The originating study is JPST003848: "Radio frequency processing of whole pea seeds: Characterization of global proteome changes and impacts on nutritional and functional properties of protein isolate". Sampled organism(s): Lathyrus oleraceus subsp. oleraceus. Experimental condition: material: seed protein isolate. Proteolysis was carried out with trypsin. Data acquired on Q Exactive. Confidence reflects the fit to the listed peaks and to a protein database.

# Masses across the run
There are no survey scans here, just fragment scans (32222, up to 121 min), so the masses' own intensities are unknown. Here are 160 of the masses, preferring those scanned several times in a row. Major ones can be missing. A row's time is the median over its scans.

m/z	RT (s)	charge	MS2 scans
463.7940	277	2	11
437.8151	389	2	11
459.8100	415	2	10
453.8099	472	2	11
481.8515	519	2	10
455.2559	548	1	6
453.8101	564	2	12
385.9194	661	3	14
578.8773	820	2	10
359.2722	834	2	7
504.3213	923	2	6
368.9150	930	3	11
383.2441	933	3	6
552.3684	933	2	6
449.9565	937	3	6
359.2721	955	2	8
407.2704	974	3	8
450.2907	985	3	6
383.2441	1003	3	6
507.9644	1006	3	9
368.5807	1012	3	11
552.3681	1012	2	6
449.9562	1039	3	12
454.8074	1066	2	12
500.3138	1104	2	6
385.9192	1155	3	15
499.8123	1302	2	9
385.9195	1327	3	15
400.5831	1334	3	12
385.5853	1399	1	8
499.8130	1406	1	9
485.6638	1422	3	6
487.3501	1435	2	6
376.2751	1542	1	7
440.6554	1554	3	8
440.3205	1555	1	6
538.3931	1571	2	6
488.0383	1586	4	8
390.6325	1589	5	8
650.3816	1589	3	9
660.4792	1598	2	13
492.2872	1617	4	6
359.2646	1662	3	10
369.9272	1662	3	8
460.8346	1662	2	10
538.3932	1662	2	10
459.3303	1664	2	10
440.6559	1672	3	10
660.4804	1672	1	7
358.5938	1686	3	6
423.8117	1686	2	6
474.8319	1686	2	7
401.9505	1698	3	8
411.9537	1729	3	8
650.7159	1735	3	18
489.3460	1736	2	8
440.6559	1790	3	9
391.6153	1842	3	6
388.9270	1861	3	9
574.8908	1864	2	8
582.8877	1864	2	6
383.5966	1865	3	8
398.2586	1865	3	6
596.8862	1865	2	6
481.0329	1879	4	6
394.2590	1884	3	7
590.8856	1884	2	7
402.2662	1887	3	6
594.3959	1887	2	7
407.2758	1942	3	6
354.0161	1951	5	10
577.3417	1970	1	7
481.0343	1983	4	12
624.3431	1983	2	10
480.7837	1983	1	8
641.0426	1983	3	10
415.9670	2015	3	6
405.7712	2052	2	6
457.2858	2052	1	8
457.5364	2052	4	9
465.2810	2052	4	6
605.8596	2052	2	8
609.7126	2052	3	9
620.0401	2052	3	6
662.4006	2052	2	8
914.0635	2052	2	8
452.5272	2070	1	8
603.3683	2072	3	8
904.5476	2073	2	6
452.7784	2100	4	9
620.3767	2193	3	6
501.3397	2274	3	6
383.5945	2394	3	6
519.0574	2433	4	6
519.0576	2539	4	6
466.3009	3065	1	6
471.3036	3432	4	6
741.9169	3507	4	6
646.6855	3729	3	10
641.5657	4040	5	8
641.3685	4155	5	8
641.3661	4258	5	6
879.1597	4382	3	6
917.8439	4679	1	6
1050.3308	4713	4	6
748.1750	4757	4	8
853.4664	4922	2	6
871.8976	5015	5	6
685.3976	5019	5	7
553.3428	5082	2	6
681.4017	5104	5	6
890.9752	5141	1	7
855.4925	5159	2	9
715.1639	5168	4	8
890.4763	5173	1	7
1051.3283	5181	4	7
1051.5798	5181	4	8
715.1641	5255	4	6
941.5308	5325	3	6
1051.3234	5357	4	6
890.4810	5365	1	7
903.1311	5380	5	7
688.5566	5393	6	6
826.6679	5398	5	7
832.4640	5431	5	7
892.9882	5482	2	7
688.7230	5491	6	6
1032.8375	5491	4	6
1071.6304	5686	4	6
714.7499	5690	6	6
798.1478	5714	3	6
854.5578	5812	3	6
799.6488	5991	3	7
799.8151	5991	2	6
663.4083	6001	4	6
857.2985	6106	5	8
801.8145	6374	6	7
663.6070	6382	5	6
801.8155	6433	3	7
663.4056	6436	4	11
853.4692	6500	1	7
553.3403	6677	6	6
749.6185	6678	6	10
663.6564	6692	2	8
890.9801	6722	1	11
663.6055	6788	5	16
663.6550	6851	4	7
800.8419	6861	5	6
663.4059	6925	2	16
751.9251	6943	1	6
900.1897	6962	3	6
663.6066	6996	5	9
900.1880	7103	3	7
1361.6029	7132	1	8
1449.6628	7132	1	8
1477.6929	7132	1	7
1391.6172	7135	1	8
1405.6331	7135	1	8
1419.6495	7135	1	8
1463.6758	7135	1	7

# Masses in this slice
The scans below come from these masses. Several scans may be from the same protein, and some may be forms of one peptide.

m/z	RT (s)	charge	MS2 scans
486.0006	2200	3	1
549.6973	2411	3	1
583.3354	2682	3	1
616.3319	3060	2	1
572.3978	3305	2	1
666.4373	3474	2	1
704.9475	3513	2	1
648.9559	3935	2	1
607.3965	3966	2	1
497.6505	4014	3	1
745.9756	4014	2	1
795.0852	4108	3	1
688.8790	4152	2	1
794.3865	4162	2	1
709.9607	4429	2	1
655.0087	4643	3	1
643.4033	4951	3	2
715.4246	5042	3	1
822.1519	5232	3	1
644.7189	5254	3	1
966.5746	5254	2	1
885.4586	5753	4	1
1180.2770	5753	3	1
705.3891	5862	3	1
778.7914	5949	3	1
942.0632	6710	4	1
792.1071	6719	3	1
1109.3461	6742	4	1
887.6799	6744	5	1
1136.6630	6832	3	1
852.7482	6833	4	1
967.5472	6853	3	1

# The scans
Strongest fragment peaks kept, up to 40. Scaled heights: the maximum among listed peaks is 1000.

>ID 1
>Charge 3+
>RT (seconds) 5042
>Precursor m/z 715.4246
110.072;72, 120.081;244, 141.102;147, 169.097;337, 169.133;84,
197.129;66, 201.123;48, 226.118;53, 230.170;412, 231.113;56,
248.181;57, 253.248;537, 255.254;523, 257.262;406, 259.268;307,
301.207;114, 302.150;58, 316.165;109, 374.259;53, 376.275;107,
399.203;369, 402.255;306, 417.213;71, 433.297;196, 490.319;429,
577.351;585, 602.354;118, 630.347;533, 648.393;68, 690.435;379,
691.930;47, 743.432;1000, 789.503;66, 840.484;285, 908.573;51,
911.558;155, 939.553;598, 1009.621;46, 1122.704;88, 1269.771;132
Match: [TMT6plex]-ATPMLPVPAFTVISGGK[TMT6plex] 0.99
Interpreted peaks: 376.275 y1 | 433.297 y2 | 490.319 y3 | 577.351 y4 | 690.435 y5 | 789.503 y6 | 301.207 b1 | 402.255 b2 | 630.347 b4 | 743.432 b5 | 840.484 b6 | 939.553 b7 | 374.259 a2 | 602.354 a4 | 911.558 a7 | 141.102 PA-CO internal | 169.097 PA internal | 169.133 PV-CO internal | 197.129 PV internal | 201.123 TV internal | 316.165 PAF internal | 417.213 PAFT internal | 120.081 Imm-F | 230.170 tag ion

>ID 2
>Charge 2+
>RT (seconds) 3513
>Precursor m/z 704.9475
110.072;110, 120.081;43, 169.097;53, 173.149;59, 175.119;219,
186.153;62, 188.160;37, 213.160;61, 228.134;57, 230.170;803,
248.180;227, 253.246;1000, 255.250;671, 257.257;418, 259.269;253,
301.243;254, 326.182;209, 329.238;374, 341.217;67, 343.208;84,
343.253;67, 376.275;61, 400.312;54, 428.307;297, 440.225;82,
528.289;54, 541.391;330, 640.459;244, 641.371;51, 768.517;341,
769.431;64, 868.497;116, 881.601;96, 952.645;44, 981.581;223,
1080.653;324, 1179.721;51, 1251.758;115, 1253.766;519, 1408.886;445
Match: [TMT6plex]-VVLVQIANPAR 0.99
Interpreted peaks: 175.119 y1 | 343.208 y3 | 528.289 y5 | 641.371 y6 | 769.431 y7 | 868.497 y8 | 981.581 y9 | 1080.653 y10 | 329.238 b1 | 428.307 b2 | 541.391 b3 | 640.459 b4 | 768.517 b5 | 881.601 b6 | 952.645 b7 | 326.182 y3-NH3 | 440.225 y4-NH3 | 301.243 a1 | 400.312 a2 | 1408.886 precursor | 169.097 PA internal | 213.160 VL internal | 228.134 VQ internal | 341.217 LVQ internal | 230.170 tag ion

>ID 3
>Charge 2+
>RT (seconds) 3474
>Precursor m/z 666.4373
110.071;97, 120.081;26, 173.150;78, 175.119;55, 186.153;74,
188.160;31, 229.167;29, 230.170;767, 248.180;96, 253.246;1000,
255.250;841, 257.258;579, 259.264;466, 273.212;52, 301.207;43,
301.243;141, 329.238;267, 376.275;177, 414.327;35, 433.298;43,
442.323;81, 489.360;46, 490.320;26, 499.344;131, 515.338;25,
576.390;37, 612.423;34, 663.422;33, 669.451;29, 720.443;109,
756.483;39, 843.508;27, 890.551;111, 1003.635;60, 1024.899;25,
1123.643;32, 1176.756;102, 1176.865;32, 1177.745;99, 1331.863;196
Match: [TMT6plex]-VLGIGSSLK[TMT6plex] 0.99
Interpreted peaks: 376.275 y1 | 489.360 y2 | 576.390 y3 | 663.422 y4 | 720.443 y5 | 890.551 y7 | 1003.635 y8 | 329.238 b1 | 442.323 b2 | 499.344 b3 | 612.423 b4 | 669.451 b5 | 756.483 b6 | 843.508 b7 | 301.243 a1 | 414.327 a2 | 1331.863 precursor | 230.170 tag ion

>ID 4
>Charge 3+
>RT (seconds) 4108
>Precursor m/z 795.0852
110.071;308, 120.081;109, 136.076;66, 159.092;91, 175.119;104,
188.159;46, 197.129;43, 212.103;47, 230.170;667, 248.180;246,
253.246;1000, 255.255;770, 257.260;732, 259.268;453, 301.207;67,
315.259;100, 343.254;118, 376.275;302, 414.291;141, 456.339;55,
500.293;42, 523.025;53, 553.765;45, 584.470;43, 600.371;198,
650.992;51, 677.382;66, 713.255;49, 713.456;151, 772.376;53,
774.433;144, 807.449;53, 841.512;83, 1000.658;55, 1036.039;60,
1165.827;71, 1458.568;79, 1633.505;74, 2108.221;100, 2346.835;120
Match: [TMT6plex]-IAWIQWSHPNM[Oxidation]PWDK[TMT6plex] 0.95
Interpreted peaks: 376.275 y1 | 677.382 y3 | 774.433 y4 | 343.254 b1 | 414.291 b2 | 600.371 b3 | 713.456 b4 | 841.512 b5 | 315.259 a1 | 110.071 Imm-H | 159.092 Imm-W | 230.170 tag ion

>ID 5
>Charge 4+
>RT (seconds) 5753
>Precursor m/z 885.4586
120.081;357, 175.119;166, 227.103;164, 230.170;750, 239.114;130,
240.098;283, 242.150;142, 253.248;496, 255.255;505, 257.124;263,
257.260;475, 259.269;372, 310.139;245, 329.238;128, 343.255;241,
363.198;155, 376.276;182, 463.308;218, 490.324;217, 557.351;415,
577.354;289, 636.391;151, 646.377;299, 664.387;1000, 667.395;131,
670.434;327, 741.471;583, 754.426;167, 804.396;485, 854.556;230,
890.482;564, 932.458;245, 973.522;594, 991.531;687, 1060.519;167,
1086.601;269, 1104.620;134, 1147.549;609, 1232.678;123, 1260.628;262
Match: [TMT6plex]-LFSSPETLQQLMSFQQALLSQQGQQQSTR 0.99
Interpreted peaks: 175.119 y1 | 363.198 y3 | 804.396 y7 | 932.458 y8 | 1060.519 y9 | 1147.549 y10 | 1260.628 y11 | 343.255 b1 | 490.324 b2 | 577.354 b3 | 664.387 b4 | 890.482 b6 | 991.531 b7 | 1104.620 b8 | 1232.678 b9 | 646.377 b4-H2O | 973.522 b7-H2O | 1086.601 b8-H2O | 636.391 a4 | 227.103 PE internal | 242.150 LQ internal | 257.124 QQ internal | 120.081 Imm-F | 230.170 tag ion

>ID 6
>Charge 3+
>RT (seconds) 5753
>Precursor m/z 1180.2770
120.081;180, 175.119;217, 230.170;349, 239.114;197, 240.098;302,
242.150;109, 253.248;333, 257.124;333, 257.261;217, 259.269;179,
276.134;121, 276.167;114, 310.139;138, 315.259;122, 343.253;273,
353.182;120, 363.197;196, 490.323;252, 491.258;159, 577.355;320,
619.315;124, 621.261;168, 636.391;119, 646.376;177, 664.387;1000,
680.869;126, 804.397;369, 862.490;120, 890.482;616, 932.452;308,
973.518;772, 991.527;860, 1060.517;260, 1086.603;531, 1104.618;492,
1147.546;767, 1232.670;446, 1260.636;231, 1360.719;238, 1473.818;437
Same neutral mass as scan 5, in a different charge state and at about the same time. Recurring here: that scan's b9, y1, y3, y7, y8, y9, y10 and y11.
Match: [TMT6plex]-LFSSPETLQQLMSFQQALLSQQGQQQSTR 0.99
Interpreted peaks: 175.119 y1 | 276.167 y2 | 363.197 y3 | 491.258 y4 | 619.315 y5 | 804.397 y7 | 932.452 y8 | 1060.517 y9 | 1147.546 y10 | 1260.636 y11 | 343.253 b1 | 490.323 b2 | 577.355 b3 | 664.387 b4 | 890.482 b6 | 991.527 b7 | 1104.618 b8 | 1232.670 b9 | 1360.719 b10 | 1473.818 b11 | 646.376 b4-H2O | 973.518 b7-H2O | 1086.603 b8-H2O | 315.259 a1 | 636.391 a4 | 862.490 a6 | 242.150 LQ internal | 257.124 QQ internal | 276.134 FQ internal | 120.081 Imm-F | 230.170 tag ion

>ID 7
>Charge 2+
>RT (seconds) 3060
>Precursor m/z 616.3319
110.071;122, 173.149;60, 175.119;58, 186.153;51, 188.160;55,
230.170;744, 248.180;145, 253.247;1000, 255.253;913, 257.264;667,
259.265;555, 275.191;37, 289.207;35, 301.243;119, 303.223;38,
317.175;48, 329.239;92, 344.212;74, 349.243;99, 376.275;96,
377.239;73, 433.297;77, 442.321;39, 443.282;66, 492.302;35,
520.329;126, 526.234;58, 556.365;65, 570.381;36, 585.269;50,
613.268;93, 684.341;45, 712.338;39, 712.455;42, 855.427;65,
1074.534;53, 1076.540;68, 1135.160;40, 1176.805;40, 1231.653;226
Match: [+229.1629]-FC[+45.9877]SVSGK[+229.1629] 0.90
Interpreted peaks: 376.275 y1 | 433.297 y2 | 520.329 y3 | 855.427 y6 | 377.239 b1 | 526.234 b2 | 613.268 b3 | 712.338 b4 | 349.243 a1 | 585.269 a3 | 684.341 a4 | 1231.653 precursor | 230.170 tag ion

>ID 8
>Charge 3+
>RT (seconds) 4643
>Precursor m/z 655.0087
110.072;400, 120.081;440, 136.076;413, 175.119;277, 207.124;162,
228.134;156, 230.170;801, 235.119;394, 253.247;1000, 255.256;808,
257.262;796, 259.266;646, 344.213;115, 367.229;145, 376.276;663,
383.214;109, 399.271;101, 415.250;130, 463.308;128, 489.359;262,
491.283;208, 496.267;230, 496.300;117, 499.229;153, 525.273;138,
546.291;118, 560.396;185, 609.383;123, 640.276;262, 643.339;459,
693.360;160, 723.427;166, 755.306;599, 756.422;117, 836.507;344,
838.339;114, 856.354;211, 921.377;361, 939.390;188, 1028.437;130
Match: [+229.1629]-GFGC[+45.9877]DTTAVINILAHR 0.90
Interpreted peaks: 175.119 y1 | 383.214 y3 | 496.300 y4 | 609.383 y5 | 723.427 y6 | 836.507 y7 | 491.283 b3 | 640.276 b4 | 755.306 b5 | 856.354 b6 | 1028.437 b8 | 838.339 b6-H2O | 939.390 b7-H2O | 110.072 Imm-H | 120.081 Imm-F | 230.170 tag ion

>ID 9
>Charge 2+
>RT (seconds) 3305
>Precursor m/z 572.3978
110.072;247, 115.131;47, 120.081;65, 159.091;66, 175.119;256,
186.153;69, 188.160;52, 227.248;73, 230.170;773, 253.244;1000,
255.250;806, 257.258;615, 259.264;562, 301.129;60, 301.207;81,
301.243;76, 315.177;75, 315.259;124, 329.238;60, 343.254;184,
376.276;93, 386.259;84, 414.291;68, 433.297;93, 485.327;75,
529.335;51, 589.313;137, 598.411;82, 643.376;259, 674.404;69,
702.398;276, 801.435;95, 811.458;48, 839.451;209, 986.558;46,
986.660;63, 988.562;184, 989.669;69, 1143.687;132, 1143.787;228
Match: [TMT6plex]-VGVLIGK[TMT6plex] 0.30; [TMT6plex]-VGVIIGK[TMT6plex] 0.30; [TMT6plex]-VGVLLGK[TMT6plex] 0.30
The sequence fits with Ile and with Leu.
Interpreted peaks, assuming the first: 376.276 y1 | 433.297 y2 | 329.238 b1 | 386.259 b2 | 485.327 b3 | 598.411 b4 | 301.243 a1 | 1143.787 precursor | 230.170 tag ion

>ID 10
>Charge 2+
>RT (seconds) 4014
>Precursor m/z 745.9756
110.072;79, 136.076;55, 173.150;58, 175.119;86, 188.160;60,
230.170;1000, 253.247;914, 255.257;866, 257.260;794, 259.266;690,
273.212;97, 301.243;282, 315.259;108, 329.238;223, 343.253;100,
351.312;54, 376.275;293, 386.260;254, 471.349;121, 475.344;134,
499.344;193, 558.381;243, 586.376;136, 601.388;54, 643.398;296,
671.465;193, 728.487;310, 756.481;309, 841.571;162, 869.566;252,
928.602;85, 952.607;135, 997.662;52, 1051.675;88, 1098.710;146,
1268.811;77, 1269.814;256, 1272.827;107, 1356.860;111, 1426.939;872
Match: [TMT6plex]-VGLSGILM[Oxidation]VK[TMT6plex] 0.99
Interpreted peaks: 376.275 y1 | 475.344 y2 | 329.238 b1 | 386.260 b2 | 499.344 b3 | 586.376 b4 | 643.398 b5 | 756.481 b6 | 869.566 b7 | 671.465 y4-CH4SO | 928.602 y7-CH4SO | 1098.710 y9-CH4SO | 952.607 b8-CH4SO | 1051.675 b9-CH4SO | 301.243 a1 | 471.349 a3 | 558.381 a4 | 728.487 a6 | 841.571 a7 | 230.170 tag ion

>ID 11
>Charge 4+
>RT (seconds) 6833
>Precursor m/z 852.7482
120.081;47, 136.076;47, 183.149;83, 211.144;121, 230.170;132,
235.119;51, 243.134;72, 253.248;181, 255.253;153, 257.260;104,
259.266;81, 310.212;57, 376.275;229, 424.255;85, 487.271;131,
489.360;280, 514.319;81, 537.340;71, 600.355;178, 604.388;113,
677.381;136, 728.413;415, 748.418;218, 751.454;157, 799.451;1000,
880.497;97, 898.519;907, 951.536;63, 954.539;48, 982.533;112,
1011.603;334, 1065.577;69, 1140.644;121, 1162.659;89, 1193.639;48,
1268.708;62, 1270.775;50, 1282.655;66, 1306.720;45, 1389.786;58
Match: [TMT6plex]-EQIQAVIEAGLIAPLVNLLQNAEFDIK[TMT6plex] 0.99
Interpreted peaks: 376.275 y1 | 489.360 y2 | 604.388 y3 | 751.454 y4 | 880.497 y5 | 951.536 y6 | 1065.577 y7 | 1193.639 y8 | 1306.720 y9 | 487.271 b2 | 600.355 b3 | 728.413 b4 | 799.451 b5 | 898.519 b6 | 1011.603 b7 | 1140.644 b8 | 1268.708 b10 | 183.149 PL-CO internal | 211.144 PL internal | 243.134 IE internal | 310.212 PLV internal | 424.255 PLVN internal | 537.340 PLVNL internal | 120.081 Imm-F | 230.170 tag ion

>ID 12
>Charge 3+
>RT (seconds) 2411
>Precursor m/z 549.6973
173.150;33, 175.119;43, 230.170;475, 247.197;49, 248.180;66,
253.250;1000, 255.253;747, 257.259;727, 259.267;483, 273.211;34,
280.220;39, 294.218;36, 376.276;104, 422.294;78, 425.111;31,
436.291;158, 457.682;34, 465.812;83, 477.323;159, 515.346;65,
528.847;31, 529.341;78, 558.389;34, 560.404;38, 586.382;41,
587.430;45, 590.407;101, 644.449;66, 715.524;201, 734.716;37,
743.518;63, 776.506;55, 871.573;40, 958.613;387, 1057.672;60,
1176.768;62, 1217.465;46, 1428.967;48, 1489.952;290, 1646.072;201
Match: [TMT6plex]-K[TMT6plex]GVQSVITK[TMT6plex] 0.99
Interpreted peaks: 376.276 y1 | 477.323 y2 | 590.407 y3 | 776.506 y5 | 587.430 b1 | 294.218 b1^2+ | 644.449 b2 | 743.518 b3 | 871.573 b4 | 436.291 b4^2+ | 958.613 b5 | 1057.672 b6 | 529.341 b6^2+ | 715.524 a3 | 230.170 tag ion

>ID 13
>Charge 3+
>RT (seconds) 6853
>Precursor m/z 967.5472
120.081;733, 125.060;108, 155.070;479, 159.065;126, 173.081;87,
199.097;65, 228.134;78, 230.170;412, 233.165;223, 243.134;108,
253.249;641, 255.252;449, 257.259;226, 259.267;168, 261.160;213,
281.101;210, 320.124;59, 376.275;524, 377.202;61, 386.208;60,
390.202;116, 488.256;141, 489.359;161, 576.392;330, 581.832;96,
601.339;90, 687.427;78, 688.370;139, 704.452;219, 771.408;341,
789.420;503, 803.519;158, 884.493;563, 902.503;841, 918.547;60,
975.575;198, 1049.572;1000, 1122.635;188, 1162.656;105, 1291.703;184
Match: [TMT6plex]-EELSTIFLEFLNLFGDVQSIK[TMT6plex] 0.99
Interpreted peaks: 376.275 y1 | 489.359 y2 | 576.392 y3 | 704.452 y4 | 803.519 y5 | 918.547 y6 | 975.575 y7 | 1122.635 y8 | 488.256 b2 | 601.339 b3 | 688.370 b4 | 789.420 b5 | 902.503 b6 | 1049.572 b7 | 1162.656 b8 | 1291.703 b9 | 687.427 y4-NH3 | 771.408 b5-H2O | 884.493 b6-H2O | 228.134 LN internal | 233.165 IF-CO internal | 243.134 EL internal | 261.160 IF internal | 320.124 FGD internal | 390.202 FLE internal | 120.081 Imm-F | 230.170 tag ion

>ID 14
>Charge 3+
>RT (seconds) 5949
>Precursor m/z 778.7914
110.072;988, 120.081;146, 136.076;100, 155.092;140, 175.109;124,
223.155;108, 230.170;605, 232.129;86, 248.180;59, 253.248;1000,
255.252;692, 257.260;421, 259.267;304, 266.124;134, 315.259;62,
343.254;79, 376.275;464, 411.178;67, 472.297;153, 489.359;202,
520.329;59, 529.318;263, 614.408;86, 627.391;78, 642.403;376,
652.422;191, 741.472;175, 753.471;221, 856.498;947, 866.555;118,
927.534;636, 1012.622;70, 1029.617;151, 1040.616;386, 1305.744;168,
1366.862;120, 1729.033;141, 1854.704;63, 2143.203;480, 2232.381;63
Match: [TMT6plex]-LEGIVDAIHQYLTYLK[TMT6plex] 0.99
Interpreted peaks: 376.275 y1 | 489.359 y2 | 652.422 y3 | 753.471 y4 | 866.555 y5 | 1029.617 y6 | 343.254 b1 | 472.297 b2 | 529.318 b3 | 642.403 b4 | 741.472 b5 | 856.498 b6 | 927.534 b7 | 1040.616 b8 | 1305.744 b10 | 315.259 a1 | 614.408 a4 | 1012.622 a8 | 266.124 HQ internal | 110.072 Imm-H | 136.076 Imm-Y | 230.170 tag ion

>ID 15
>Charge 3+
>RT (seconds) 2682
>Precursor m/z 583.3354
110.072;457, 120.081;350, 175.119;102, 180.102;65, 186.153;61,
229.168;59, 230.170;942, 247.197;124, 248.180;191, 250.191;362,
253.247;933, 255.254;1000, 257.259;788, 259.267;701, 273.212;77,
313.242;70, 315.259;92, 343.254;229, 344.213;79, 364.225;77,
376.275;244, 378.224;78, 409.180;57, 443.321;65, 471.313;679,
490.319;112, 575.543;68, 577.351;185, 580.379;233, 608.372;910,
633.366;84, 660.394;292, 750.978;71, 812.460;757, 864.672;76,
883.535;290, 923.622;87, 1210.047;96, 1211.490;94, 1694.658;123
Match: [TMT6plex]-LQHFGVIM[Oxidation]SNK[TMT6plex] 0.99
Interpreted peaks: 376.275 y1 | 490.319 y2 | 577.351 y3 | 343.254 b1 | 471.313 b2 | 608.372 b3 | 378.224 b4^2+ | 812.460 b5 | 315.259 a1 | 443.321 a2 | 580.379 a3 | 110.072 Imm-H | 120.081 Imm-F | 230.170 tag ion

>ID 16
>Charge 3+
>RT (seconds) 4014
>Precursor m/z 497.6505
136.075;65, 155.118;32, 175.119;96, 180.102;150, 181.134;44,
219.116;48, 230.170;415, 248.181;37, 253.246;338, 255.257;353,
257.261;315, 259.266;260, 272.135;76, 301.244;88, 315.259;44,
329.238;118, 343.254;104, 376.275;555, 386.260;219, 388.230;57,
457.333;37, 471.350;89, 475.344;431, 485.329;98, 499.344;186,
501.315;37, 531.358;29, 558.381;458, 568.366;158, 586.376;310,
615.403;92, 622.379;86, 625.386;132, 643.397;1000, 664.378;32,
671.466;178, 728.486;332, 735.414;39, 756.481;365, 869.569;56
Same neutral mass as scan 10, at another charge and at about the same time. Recurring here: that scan's b2, b3, b4, b5, b6, b7, y1 and y2.
Match: [TMT6plex]-VGLSGILM[Oxidation]VK[TMT6plex] 0.99
Interpreted peaks: 376.275 y1 | 475.344 y2 | 622.379 y3 | 329.238 b1 | 386.260 b2 | 499.344 b3 | 586.376 b4 | 643.397 b5 | 756.481 b6 | 869.569 b7 | 457.333 y2-H2O | 671.466 y4-CH4SO | 568.366 b4-H2O | 625.386 b5-H2O | 301.244 a1 | 471.350 a3 | 558.381 a4 | 615.403 a5 | 728.486 a6 | 230.170 tag ion

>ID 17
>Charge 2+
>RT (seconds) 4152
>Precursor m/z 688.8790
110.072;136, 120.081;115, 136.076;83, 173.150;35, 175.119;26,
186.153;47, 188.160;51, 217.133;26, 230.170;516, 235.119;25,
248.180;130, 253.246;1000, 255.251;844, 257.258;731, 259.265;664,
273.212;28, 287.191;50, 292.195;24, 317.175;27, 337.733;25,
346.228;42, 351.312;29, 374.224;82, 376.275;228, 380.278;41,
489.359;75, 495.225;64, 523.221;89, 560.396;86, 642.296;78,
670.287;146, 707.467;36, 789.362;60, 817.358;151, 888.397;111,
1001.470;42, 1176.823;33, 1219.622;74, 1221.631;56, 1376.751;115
Match: [+229.1629]-GSC[+45.9877]FFALK[+229.1629] 0.90
Interpreted peaks: 376.275 y1 | 489.359 y2 | 560.396 y3 | 707.467 y4 | 287.191 b1 | 374.224 b2 | 523.221 b3 | 670.287 b4 | 817.358 b5 | 888.397 b6 | 1001.470 b7 | 346.228 a2 | 495.225 a3 | 642.296 a4 | 789.362 a5 | 1376.751 precursor | 120.081 Imm-F | 230.170 tag ion

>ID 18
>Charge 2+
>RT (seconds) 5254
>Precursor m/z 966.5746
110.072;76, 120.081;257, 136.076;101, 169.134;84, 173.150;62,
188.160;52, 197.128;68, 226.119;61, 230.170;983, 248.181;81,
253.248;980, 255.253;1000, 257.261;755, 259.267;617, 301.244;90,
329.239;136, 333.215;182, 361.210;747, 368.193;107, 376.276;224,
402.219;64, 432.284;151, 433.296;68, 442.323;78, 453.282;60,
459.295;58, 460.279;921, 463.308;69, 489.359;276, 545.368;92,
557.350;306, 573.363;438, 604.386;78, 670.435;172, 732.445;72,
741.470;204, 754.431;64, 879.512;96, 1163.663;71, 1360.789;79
Match: [TMT6plex]-MVIPVGNIFQDLK[TMT6plex] 0.99
Interpreted peaks: 376.276 y1 | 489.359 y2 | 604.386 y3 | 732.445 y4 | 879.512 y5 | 1163.663 y8 | 361.210 b1 | 460.279 b2 | 573.363 b3 | 333.215 a1 | 432.284 a2 | 545.368 a3 | 368.193 PVGN internal | 120.081 Imm-F | 230.170 tag ion

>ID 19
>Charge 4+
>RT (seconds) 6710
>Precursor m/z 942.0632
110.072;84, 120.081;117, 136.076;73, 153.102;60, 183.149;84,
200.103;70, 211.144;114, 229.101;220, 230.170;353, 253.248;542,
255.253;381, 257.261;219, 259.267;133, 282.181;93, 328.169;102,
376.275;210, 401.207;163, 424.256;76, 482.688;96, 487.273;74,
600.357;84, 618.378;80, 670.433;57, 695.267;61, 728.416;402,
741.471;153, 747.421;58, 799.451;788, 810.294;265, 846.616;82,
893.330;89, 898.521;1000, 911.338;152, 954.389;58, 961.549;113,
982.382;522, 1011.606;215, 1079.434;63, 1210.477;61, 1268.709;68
Relative to scan 11, this peptide measures about 357.26 Da heavier. Shared peaks include scan 11's b2, b3, b4, b5, b6, b7, b10 and y1. Shifted by that mass: that scan's y2 to 846.616 (y3 here).
Match: [TMT6plex]-EQIQAVIEAGLIAPLVNLLQNAEFDIK[TMT6plex]K[TMT6plex] 0.90
Interpreted peaks: 376.275 y1 | 846.616 y3 | 487.273 b2 | 600.357 b3 | 728.416 b4 | 799.451 b5 | 898.521 b6 | 1011.606 b7 | 1268.709 b10 | 282.181 IAP internal | 424.256 PLVN internal | 120.081 Imm-F | 230.170 tag ion

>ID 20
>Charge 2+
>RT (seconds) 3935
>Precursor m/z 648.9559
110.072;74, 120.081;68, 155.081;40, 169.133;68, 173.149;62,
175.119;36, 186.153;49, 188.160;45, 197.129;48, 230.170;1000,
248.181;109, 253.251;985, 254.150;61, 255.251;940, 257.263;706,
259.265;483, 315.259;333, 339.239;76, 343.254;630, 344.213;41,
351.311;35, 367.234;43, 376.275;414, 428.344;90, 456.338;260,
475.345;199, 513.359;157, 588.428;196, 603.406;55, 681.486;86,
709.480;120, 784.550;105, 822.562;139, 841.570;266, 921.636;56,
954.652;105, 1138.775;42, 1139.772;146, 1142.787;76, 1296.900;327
Match: [TMT6plex]-LIGPVLVK[TMT6plex] 0.99
Interpreted peaks: 376.275 y1 | 475.345 y2 | 588.428 y3 | 784.550 y5 | 841.570 y6 | 954.652 y7 | 343.254 b1 | 456.338 b2 | 513.359 b3 | 709.480 b5 | 822.562 b6 | 921.636 b7 | 315.259 a1 | 428.344 a2 | 681.486 a5 | 1296.900 precursor | 254.150 GPV internal | 367.234 IGPV internal | 230.170 tag ion

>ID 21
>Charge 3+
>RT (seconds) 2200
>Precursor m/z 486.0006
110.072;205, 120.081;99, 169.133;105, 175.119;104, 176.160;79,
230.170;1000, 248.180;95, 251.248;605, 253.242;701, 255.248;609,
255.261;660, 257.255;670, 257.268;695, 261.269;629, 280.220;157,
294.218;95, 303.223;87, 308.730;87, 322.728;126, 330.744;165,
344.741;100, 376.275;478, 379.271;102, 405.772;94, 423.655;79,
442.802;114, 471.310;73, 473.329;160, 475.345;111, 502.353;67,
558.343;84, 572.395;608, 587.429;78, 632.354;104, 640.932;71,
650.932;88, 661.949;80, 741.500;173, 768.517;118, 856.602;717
Match: [TMT6plex]-K[TMT6plex]TPVPVK[TMT6plex] 0.98
Interpreted peaks: 376.275 y1 | 475.345 y2 | 572.395 y3 | 768.517 y5 | 587.429 b1 | 294.218 b1^2+ | 344.741 b2^2+ | 442.802 b4^2+ | 230.170 tag ion

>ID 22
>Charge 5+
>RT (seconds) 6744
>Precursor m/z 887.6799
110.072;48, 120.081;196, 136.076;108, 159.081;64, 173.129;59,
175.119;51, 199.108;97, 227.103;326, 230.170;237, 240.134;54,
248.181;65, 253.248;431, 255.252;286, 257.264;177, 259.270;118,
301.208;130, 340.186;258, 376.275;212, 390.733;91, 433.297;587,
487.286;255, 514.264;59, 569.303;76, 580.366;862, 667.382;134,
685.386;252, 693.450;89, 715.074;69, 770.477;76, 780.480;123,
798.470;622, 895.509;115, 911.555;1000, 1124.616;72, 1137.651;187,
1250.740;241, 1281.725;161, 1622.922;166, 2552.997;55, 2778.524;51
Match: [TMT6plex]-AWPTLLPELVASLQNASQANDYTSINGILGTADSIFGK[TMT6plex] 0.90
Interpreted peaks: 376.275 y1 | 433.297 y2 | 580.366 y3 | 693.450 y4 | 780.480 y5 | 895.509 y6 | 1124.616 y9 | 301.208 b1 | 487.286 b2 | 685.386 b4 | 798.470 b5 | 911.555 b6 | 1137.651 b8 | 1250.740 b9 | 667.382 b4-H2O | 770.477 a5 | 199.108 PT internal | 227.103 PE internal | 340.186 LPE internal | 120.081 Imm-F | 136.076 Imm-Y | 230.170 tag ion

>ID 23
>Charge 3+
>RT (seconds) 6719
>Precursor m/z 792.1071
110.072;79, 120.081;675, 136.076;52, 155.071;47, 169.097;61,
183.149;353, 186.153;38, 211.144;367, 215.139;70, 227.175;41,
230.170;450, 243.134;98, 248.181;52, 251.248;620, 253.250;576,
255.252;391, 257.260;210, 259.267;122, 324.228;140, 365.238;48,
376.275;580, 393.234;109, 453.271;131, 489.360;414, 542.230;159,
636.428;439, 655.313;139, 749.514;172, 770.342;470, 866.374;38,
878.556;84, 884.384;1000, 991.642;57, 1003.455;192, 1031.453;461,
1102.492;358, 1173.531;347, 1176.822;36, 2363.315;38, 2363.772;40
Match: [+229.1629]-YC[+45.9877]LDNFAAPLLEIFLK[+229.1629] 0.90
Interpreted peaks: 376.275 y1 | 489.360 y2 | 636.428 y3 | 749.514 y4 | 878.556 y5 | 991.642 y6 | 393.234 b1 | 542.230 b2 | 655.313 b3 | 770.342 b4 | 884.384 b5 | 1031.453 b6 | 1102.492 b7 | 1173.531 b8 | 866.374 b5-H2O | 365.238 a1 | 1003.455 a6 | 169.097 AP internal | 183.149 PL-CO internal | 211.144 PL internal | 215.139 LE-CO internal | 227.175 LL internal | 243.134 LE internal | 324.228 PLL internal | 453.271 PLLE internal | 120.081 Imm-F | 136.076 Imm-Y | 230.170 tag ion

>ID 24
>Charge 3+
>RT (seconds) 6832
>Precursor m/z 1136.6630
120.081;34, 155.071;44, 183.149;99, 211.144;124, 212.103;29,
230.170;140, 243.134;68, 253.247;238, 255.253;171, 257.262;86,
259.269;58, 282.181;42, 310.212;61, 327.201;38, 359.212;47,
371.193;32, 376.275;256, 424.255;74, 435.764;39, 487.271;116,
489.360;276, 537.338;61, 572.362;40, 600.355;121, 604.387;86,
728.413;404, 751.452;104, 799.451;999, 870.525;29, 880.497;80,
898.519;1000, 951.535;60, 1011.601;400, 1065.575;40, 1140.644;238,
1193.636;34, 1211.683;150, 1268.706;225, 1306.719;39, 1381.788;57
The same neutral mass as scan 11, in a different charge state and at about the same time. The peaks in common include scan 11's y2, y3, y4, y5, y6, y7, y8 and y9.
Match: [TMT6plex]-EQIQAVIEAGLIAPLVNLLQNAEFDIK[TMT6plex] 0.99
Interpreted peaks: 376.275 y1 | 489.360 y2 | 604.387 y3 | 751.452 y4 | 880.497 y5 | 951.535 y6 | 1065.575 y7 | 1193.636 y8 | 1306.719 y9 | 359.212 b1 | 487.271 b2 | 600.355 b3 | 728.413 b4 | 799.451 b5 | 898.519 b6 | 1011.601 b7 | 1140.644 b8 | 1211.683 b9 | 1268.706 b10 | 1381.788 b11 | 572.362 a3 | 870.525 a6 | 183.149 PL-CO internal | 211.144 PL internal | 243.134 IE internal | 282.181 IAP internal | 310.212 PLV internal | 327.201 LVN internal | 371.193 IEAG internal | 424.255 PLVN internal | 537.338 PLVNL internal | 120.081 Imm-F | 230.170 tag ion

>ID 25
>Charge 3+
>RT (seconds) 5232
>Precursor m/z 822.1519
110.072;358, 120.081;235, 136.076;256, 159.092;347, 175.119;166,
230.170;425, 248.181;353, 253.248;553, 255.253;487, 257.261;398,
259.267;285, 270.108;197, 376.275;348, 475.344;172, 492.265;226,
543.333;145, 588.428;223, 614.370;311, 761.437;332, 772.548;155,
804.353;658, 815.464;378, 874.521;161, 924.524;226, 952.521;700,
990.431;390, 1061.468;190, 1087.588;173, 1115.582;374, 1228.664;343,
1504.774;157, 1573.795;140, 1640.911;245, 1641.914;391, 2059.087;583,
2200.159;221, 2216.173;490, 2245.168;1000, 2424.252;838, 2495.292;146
Match: [TMT6plex]-NPIFNHYLFESVAILVK[TMT6plex] via the M+2 peak 0.99
Interpreted peaks: 376.275 y1 | 475.344 y2 | 588.428 y3 | 772.548 y5 | 815.464 b5 | 952.521 b6 | 1115.582 b7 | 1228.664 b8 | 1504.774 b10 | 1573.795 b11-H2O | 924.524 a6 | 1087.588 a7 | 110.072 Imm-H | 120.081 Imm-F | 136.076 Imm-Y | 230.170 tag ion

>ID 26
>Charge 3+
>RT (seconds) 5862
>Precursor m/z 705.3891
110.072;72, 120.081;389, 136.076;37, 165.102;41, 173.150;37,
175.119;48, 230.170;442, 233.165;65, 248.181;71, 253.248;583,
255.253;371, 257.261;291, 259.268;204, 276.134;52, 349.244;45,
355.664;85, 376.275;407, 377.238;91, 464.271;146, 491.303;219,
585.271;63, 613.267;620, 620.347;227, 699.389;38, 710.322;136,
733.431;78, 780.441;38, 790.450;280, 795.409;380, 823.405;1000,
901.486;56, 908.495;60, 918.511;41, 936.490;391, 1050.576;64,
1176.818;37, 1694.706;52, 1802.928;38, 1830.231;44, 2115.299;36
Match: [+229.1629]-FSC[+45.9877]PIILFQGLEDK[+229.1629] 0.90
Interpreted peaks: 376.275 y1 | 491.303 y2 | 620.347 y3 | 733.431 y4 | 790.450 y5 | 918.511 y6 | 377.238 b1 | 464.271 b2 | 613.267 b3 | 710.322 b4 | 823.405 b5 | 936.490 b6 | 901.486 y6-NH3 | 349.244 a1 | 585.271 a3 | 795.409 a5 | 908.495 a6 | 699.389 precursor-H2O^3+ | 276.134 FQ internal | 120.081 Imm-F | 230.170 tag ion

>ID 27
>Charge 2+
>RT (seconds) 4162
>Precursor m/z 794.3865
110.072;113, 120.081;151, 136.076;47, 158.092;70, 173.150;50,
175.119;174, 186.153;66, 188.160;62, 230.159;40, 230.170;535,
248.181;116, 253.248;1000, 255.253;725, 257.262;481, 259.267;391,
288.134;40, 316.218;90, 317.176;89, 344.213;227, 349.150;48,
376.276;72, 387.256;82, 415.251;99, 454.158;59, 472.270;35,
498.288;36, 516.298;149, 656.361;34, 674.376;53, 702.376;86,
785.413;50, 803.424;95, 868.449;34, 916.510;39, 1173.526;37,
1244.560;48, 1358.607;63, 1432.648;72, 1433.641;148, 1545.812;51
Match: [+229.1629]-NATWTLSNFC[+45.9877]R 0.90
Interpreted peaks: 175.119 y1 | 1173.526 y9 | 1244.560 y10 | 344.213 b1 | 415.251 b2 | 516.298 b3 | 702.376 b4 | 803.424 b5 | 916.510 b6 | 158.092 y1-NH3 | 454.158 y3-NH3 | 498.288 b3-H2O | 785.413 b5-H2O | 316.218 a1 | 387.256 a2 | 349.150 SNF internal | 120.081 Imm-F | 230.170 tag ion

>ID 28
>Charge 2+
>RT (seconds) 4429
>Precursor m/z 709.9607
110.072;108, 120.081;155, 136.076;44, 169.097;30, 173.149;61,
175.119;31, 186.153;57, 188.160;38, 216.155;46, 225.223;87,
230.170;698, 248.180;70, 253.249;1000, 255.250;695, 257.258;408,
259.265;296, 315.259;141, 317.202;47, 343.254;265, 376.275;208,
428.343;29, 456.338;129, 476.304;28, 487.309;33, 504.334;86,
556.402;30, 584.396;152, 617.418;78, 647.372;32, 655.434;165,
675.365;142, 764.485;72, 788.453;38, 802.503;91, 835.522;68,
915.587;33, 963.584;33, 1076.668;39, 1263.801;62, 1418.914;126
Match: [TMT6plex]-LLQAFLQK[TMT6plex] 0.99
Interpreted peaks: 376.275 y1 | 504.334 y2 | 617.418 y3 | 764.485 y4 | 835.522 y5 | 963.584 y6 | 1076.668 y7 | 343.254 b1 | 456.338 b2 | 584.396 b3 | 655.434 b4 | 802.503 b5 | 915.587 b6 | 487.309 y2-NH3 | 315.259 a1 | 428.343 a2 | 556.402 a3 | 1418.914 precursor | 120.081 Imm-F | 230.170 tag ion

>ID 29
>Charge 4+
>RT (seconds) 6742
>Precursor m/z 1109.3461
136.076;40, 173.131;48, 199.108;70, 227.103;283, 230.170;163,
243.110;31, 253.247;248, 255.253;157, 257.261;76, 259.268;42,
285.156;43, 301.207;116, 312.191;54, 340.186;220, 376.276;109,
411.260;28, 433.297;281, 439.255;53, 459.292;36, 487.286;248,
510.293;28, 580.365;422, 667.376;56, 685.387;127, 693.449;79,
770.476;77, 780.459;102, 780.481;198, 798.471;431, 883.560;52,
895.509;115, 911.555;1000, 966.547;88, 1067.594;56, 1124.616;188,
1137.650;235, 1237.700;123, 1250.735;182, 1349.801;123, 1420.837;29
Same neutral mass as scan 22, in a different charge state and at about the same time. The peaks in common include that scan's b9, y1, y2, y3, y4, y5, y6 and y9.
Match: [TMT6plex]-AWPTLLPELVASLQNASQANDYTSINGILGTADSIFGK[TMT6plex] 0.99
Interpreted peaks: 376.276 y1 | 433.297 y2 | 580.365 y3 | 693.449 y4 | 780.481 y5 | 895.509 y6 | 966.547 y7 | 1067.594 y8 | 1124.616 y9 | 1237.700 y10 | 301.207 b1 | 487.286 b2 | 685.387 b4 | 798.471 b5 | 911.555 b6 | 1137.650 b8 | 1250.735 b9 | 1349.801 b10 | 1420.837 b11 | 439.255 y6-H2O^2+ | 667.376 b4-H2O | 780.459 b5-H2O | 459.292 a2 | 770.476 a5 | 883.560 a6 | 199.108 PT internal | 227.103 PE internal | 243.110 QN internal | 285.156 ING internal | 312.191 PTL internal | 340.186 LPE internal | 510.293 PELVA internal | 136.076 Imm-Y | 230.170 tag ion

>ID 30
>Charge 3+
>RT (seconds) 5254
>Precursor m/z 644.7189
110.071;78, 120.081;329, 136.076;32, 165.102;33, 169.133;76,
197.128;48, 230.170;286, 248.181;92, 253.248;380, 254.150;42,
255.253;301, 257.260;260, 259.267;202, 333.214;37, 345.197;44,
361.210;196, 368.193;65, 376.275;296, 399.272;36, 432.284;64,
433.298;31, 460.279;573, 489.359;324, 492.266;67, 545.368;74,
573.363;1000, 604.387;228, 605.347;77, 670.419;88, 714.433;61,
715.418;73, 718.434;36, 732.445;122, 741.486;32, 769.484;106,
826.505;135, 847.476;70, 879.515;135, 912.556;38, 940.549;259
The same neutral mass as scan 18, in a different charge state and at about the same time. Recurring here: that scan's b1, b2, b3, y1, y2, y3, y4 and y5.
Match: [TMT6plex]-MVIPVGNIFQDLK[TMT6plex] 0.99
Interpreted peaks: 376.275 y1 | 489.359 y2 | 604.387 y3 | 732.445 y4 | 879.515 y5 | 361.210 b1 | 460.279 b2 | 573.363 b3 | 670.419 b4 | 769.484 b5 | 826.505 b6 | 940.549 b7 | 714.433 y4-H2O | 715.418 y4-NH3 | 333.214 a1 | 432.284 a2 | 545.368 a3 | 741.486 a5 | 912.556 a7 | 169.133 PV-CO internal | 197.128 PV internal | 254.150 PVG internal | 368.193 PVGN internal | 120.081 Imm-F | 230.170 tag ion

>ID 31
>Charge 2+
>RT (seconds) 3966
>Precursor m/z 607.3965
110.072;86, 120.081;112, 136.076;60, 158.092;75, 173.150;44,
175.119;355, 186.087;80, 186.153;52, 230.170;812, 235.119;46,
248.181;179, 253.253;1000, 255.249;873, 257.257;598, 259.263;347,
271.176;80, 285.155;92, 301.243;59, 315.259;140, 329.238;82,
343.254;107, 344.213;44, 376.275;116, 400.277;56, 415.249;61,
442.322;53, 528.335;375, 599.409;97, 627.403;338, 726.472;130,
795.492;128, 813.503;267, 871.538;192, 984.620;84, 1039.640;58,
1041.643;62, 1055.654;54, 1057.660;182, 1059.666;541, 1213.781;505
Match: [TMT6plex]-IGQVVSLLR 0.99
Interpreted peaks: 175.119 y1 | 871.538 y8 | 343.254 b1 | 400.277 b2 | 528.335 b3 | 627.403 b4 | 726.472 b5 | 813.503 b6 | 158.092 y1-NH3 | 271.176 y2-NH3 | 795.492 b6-H2O | 315.259 a1 | 599.409 a4 | 1213.781 precursor | 285.155 GQV internal | 230.170 tag ion

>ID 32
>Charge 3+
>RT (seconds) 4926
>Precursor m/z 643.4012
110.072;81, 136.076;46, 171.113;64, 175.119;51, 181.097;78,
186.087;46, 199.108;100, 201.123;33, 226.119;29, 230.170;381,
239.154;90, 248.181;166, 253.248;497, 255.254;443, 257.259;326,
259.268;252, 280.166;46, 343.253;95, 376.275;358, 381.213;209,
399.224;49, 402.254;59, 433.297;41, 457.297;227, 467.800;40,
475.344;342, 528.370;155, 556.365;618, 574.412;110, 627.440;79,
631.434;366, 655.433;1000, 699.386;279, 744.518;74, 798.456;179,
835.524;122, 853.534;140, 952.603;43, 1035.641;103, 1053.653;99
Match: [TMT6plex]-LNVVPTVTMLGVVK[TMT6plex] 0.90
Interpreted peaks: 376.275 y1 | 475.344 y2 | 574.412 y3 | 631.434 y4 | 744.518 y5 | 343.253 b1 | 457.297 b2 | 556.365 b3 | 655.433 b4 | 853.534 b6 | 952.603 b7 | 1053.653 b8 | 835.524 b6-H2O | 1035.641 b8-H2O | 528.370 a3 | 627.440 a4 | 171.113 LG internal | 181.097 PT-H2O internal | 199.108 PT internal | 201.123 TV internal | 399.224 PTVT internal | 230.170 tag ion

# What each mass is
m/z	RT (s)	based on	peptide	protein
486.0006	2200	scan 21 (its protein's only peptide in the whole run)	[TMT6plex]-K[TMT6plex]TPVPVK[TMT6plex]	C2H2-type domain-containing protein (A0A9D4XVA7) (rests on one peptide)
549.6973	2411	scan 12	[TMT6plex]-K[TMT6plex]GVQSVITK[TMT6plex]	phosphopyruvate hydratase (A0A9D4Y9L9)
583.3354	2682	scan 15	[TMT6plex]-LQHFGVIM[Oxidation]SNK[TMT6plex]	Protein-L-isoaspartate O-methyltransferase (A0A9D4WQK1)
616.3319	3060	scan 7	[+229.1629]-FC[+45.9877]SVSGK[+229.1629]	Protein-L-isoaspartate O-methyltransferase (A0A9D4WQK1)
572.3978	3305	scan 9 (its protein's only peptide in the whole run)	[TMT6plex]-VGVLIGK[TMT6plex] (I or L uncertain)	Ubiquitin-like protease family profile domain-containing protein (A0A9D4VVN8) (rests on one peptide)
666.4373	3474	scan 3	[TMT6plex]-VLGIGSSLK[TMT6plex]	alpha,alpha-trehalose-phosphate synthase (UDP-forming) (A0A9D4VFK7)
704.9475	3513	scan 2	[TMT6plex]-VVLVQIANPAR	alpha,alpha-trehalose-phosphate synthase (UDP-forming) (A0A9D4VFK7)
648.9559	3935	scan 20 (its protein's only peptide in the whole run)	[TMT6plex]-LIGPVLVK[TMT6plex]	Prefoldin subunit 6 (A0A9D4YBQ3) (rests on one peptide)
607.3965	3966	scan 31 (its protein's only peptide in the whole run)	[TMT6plex]-IGQVVSLLR	2-hydroxyacyl-CoA lyase (A0A9D5BAV7) (rests on one peptide)
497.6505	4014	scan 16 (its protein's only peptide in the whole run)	[TMT6plex]-VGLSGILM[Oxidation]VK[TMT6plex]	Amine oxidase (A0A9D4WPS3) (rests on one peptide)
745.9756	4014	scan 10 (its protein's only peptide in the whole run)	[TMT6plex]-VGLSGILM[Oxidation]VK[TMT6plex]	Amine oxidase (A0A9D4WPS3) (rests on one peptide)
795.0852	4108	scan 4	[TMT6plex]-IAWIQWSHPNM[Oxidation]PWDK[TMT6plex]	Peptidase S9 prolyl oligopeptidase catalytic domain-containing protein (A0A9D4WX24)
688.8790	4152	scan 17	[+229.1629]-GSC[+45.9877]FFALK[+229.1629]	Vacuolar-sorting receptor 1 (A0A9D4WDZ6)
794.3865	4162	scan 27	[+229.1629]-NATWTLSNFC[+45.9877]R	Importin subunit alpha (A0A9D5BN01)
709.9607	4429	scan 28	[TMT6plex]-LLQAFLQK[TMT6plex]	Importin N-terminal domain-containing protein (A0A9D4XN97)
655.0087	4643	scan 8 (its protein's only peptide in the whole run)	[+229.1629]-GFGC[+45.9877]DTTAVINILAHR	Annexin (A0A9D5BE94) (rests on one peptide)
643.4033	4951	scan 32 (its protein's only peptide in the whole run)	[TMT6plex]-LNVVPTVTMLGVVK[TMT6plex]	V-type proton ATPase subunit D (A0A9D4W156) (rests on one peptide)
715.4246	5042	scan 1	[TMT6plex]-ATPMLPVPAFTVISGGK[TMT6plex]	phosphopyruvate hydratase (A0A9D4Y9L9)
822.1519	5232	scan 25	[TMT6plex]-NPIFNHYLFESVAILVK[TMT6plex] via the M+2 peak	Importin N-terminal domain-containing protein (A0A9D4XN97)
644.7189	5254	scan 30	[TMT6plex]-MVIPVGNIFQDLK[TMT6plex]	Protein-L-isoaspartate O-methyltransferase (A0A9D4WQK1)
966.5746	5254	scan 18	[TMT6plex]-MVIPVGNIFQDLK[TMT6plex]	Protein-L-isoaspartate O-methyltransferase (A0A9D4WQK1)
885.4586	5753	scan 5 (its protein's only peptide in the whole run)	[TMT6plex]-LFSSPETLQQLMSFQQALLSQQGQQQSTR	Uncharacterized protein (A0A9D4XEX7) (rests on one peptide)
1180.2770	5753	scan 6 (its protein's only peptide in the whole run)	[TMT6plex]-LFSSPETLQQLMSFQQALLSQQGQQQSTR	Uncharacterized protein (A0A9D4XEX7) (rests on one peptide)
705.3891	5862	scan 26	[+229.1629]-FSC[+45.9877]PIILFQGLEDK[+229.1629]	Peptidase S9 prolyl oligopeptidase catalytic domain-containing protein (A0A9D4WX24)
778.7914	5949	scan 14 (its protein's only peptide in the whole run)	[TMT6plex]-LEGIVDAIHQYLTYLK[TMT6plex]	GOLD domain-containing protein (A0A9D4YBQ6) (rests on one peptide)
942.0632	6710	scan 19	[TMT6plex]-EQIQAVIEAGLIAPLVNLLQNAEFDIK[TMT6plex]K[TMT6plex]	Importin subunit alpha (A0A9D5BN01)
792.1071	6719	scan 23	[+229.1629]-YC[+45.9877]LDNFAAPLLEIFLK[+229.1629]	Importin N-terminal domain-containing protein (A0A9D4XN97)
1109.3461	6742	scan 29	[TMT6plex]-AWPTLLPELVASLQNASQANDYTSINGILGTADSIFGK[TMT6plex]	Importin N-terminal domain-containing protein (A0A9D4XN97)
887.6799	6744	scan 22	[TMT6plex]-AWPTLLPELVASLQNASQANDYTSINGILGTADSIFGK[TMT6plex]	Importin N-terminal domain-containing protein (A0A9D4XN97)
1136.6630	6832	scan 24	[TMT6plex]-EQIQAVIEAGLIAPLVNLLQNAEFDIK[TMT6plex]	Importin subunit alpha (A0A9D5BN01)
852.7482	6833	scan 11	[TMT6plex]-EQIQAVIEAGLIAPLVNLLQNAEFDIK[TMT6plex]	Importin subunit alpha (A0A9D5BN01)
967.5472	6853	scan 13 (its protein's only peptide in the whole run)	[TMT6plex]-EELSTIFLEFLNLFGDVQSIK[TMT6plex]	Pre-mRNA-processing factor 39 (A0A9D4XXB6) (rests on one peptide)

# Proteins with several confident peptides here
- Scans 1 and 12: 2 peptides of phosphopyruvate hydratase (KIW84_020109, A0A9D4Y9L9). These scans cover residues 41-49 and 183-199 of its 473 residues.
- Scans 2 and 3: 2 peptides of alpha,alpha-trehalose-phosphate synthase (UDP-forming) (KIW84_070252, A0A9D4VFK7). These scans cover residues 380-390 and 473-481 of its 856 residues.
- Scans 4 and 26: 2 peptides of Peptidase S9 prolyl oligopeptidase catalytic domain-containing protein (KIW84_054972, A0A9D4WX24). These scans cover residues 267-281 and 658-671 of its 743 residues.
- Scans 7, 15, 18 and 30: 3 peptides of Protein-L-isoaspartate O-methyltransferase (KIW84_053486, A0A9D4WQK1). These scans cover residues 64-70, 80-90 and 246-258 of its 291 residues.
- Scans 11, 19, 24 and 27: 3 peptides of Importin subunit alpha (KIW84_014366, A0A9D5BN01). These scans cover residues 220-230 and 360-387 of its 529 residues.
- Scans 22, 23, 25, 28 and 29: 4 peptides of Importin N-terminal domain-containing protein (KIW84_045479, A0A9D4XN97). These scans cover residues 124-161, 177-192, 613-629 and 709-716 of its 970 residues.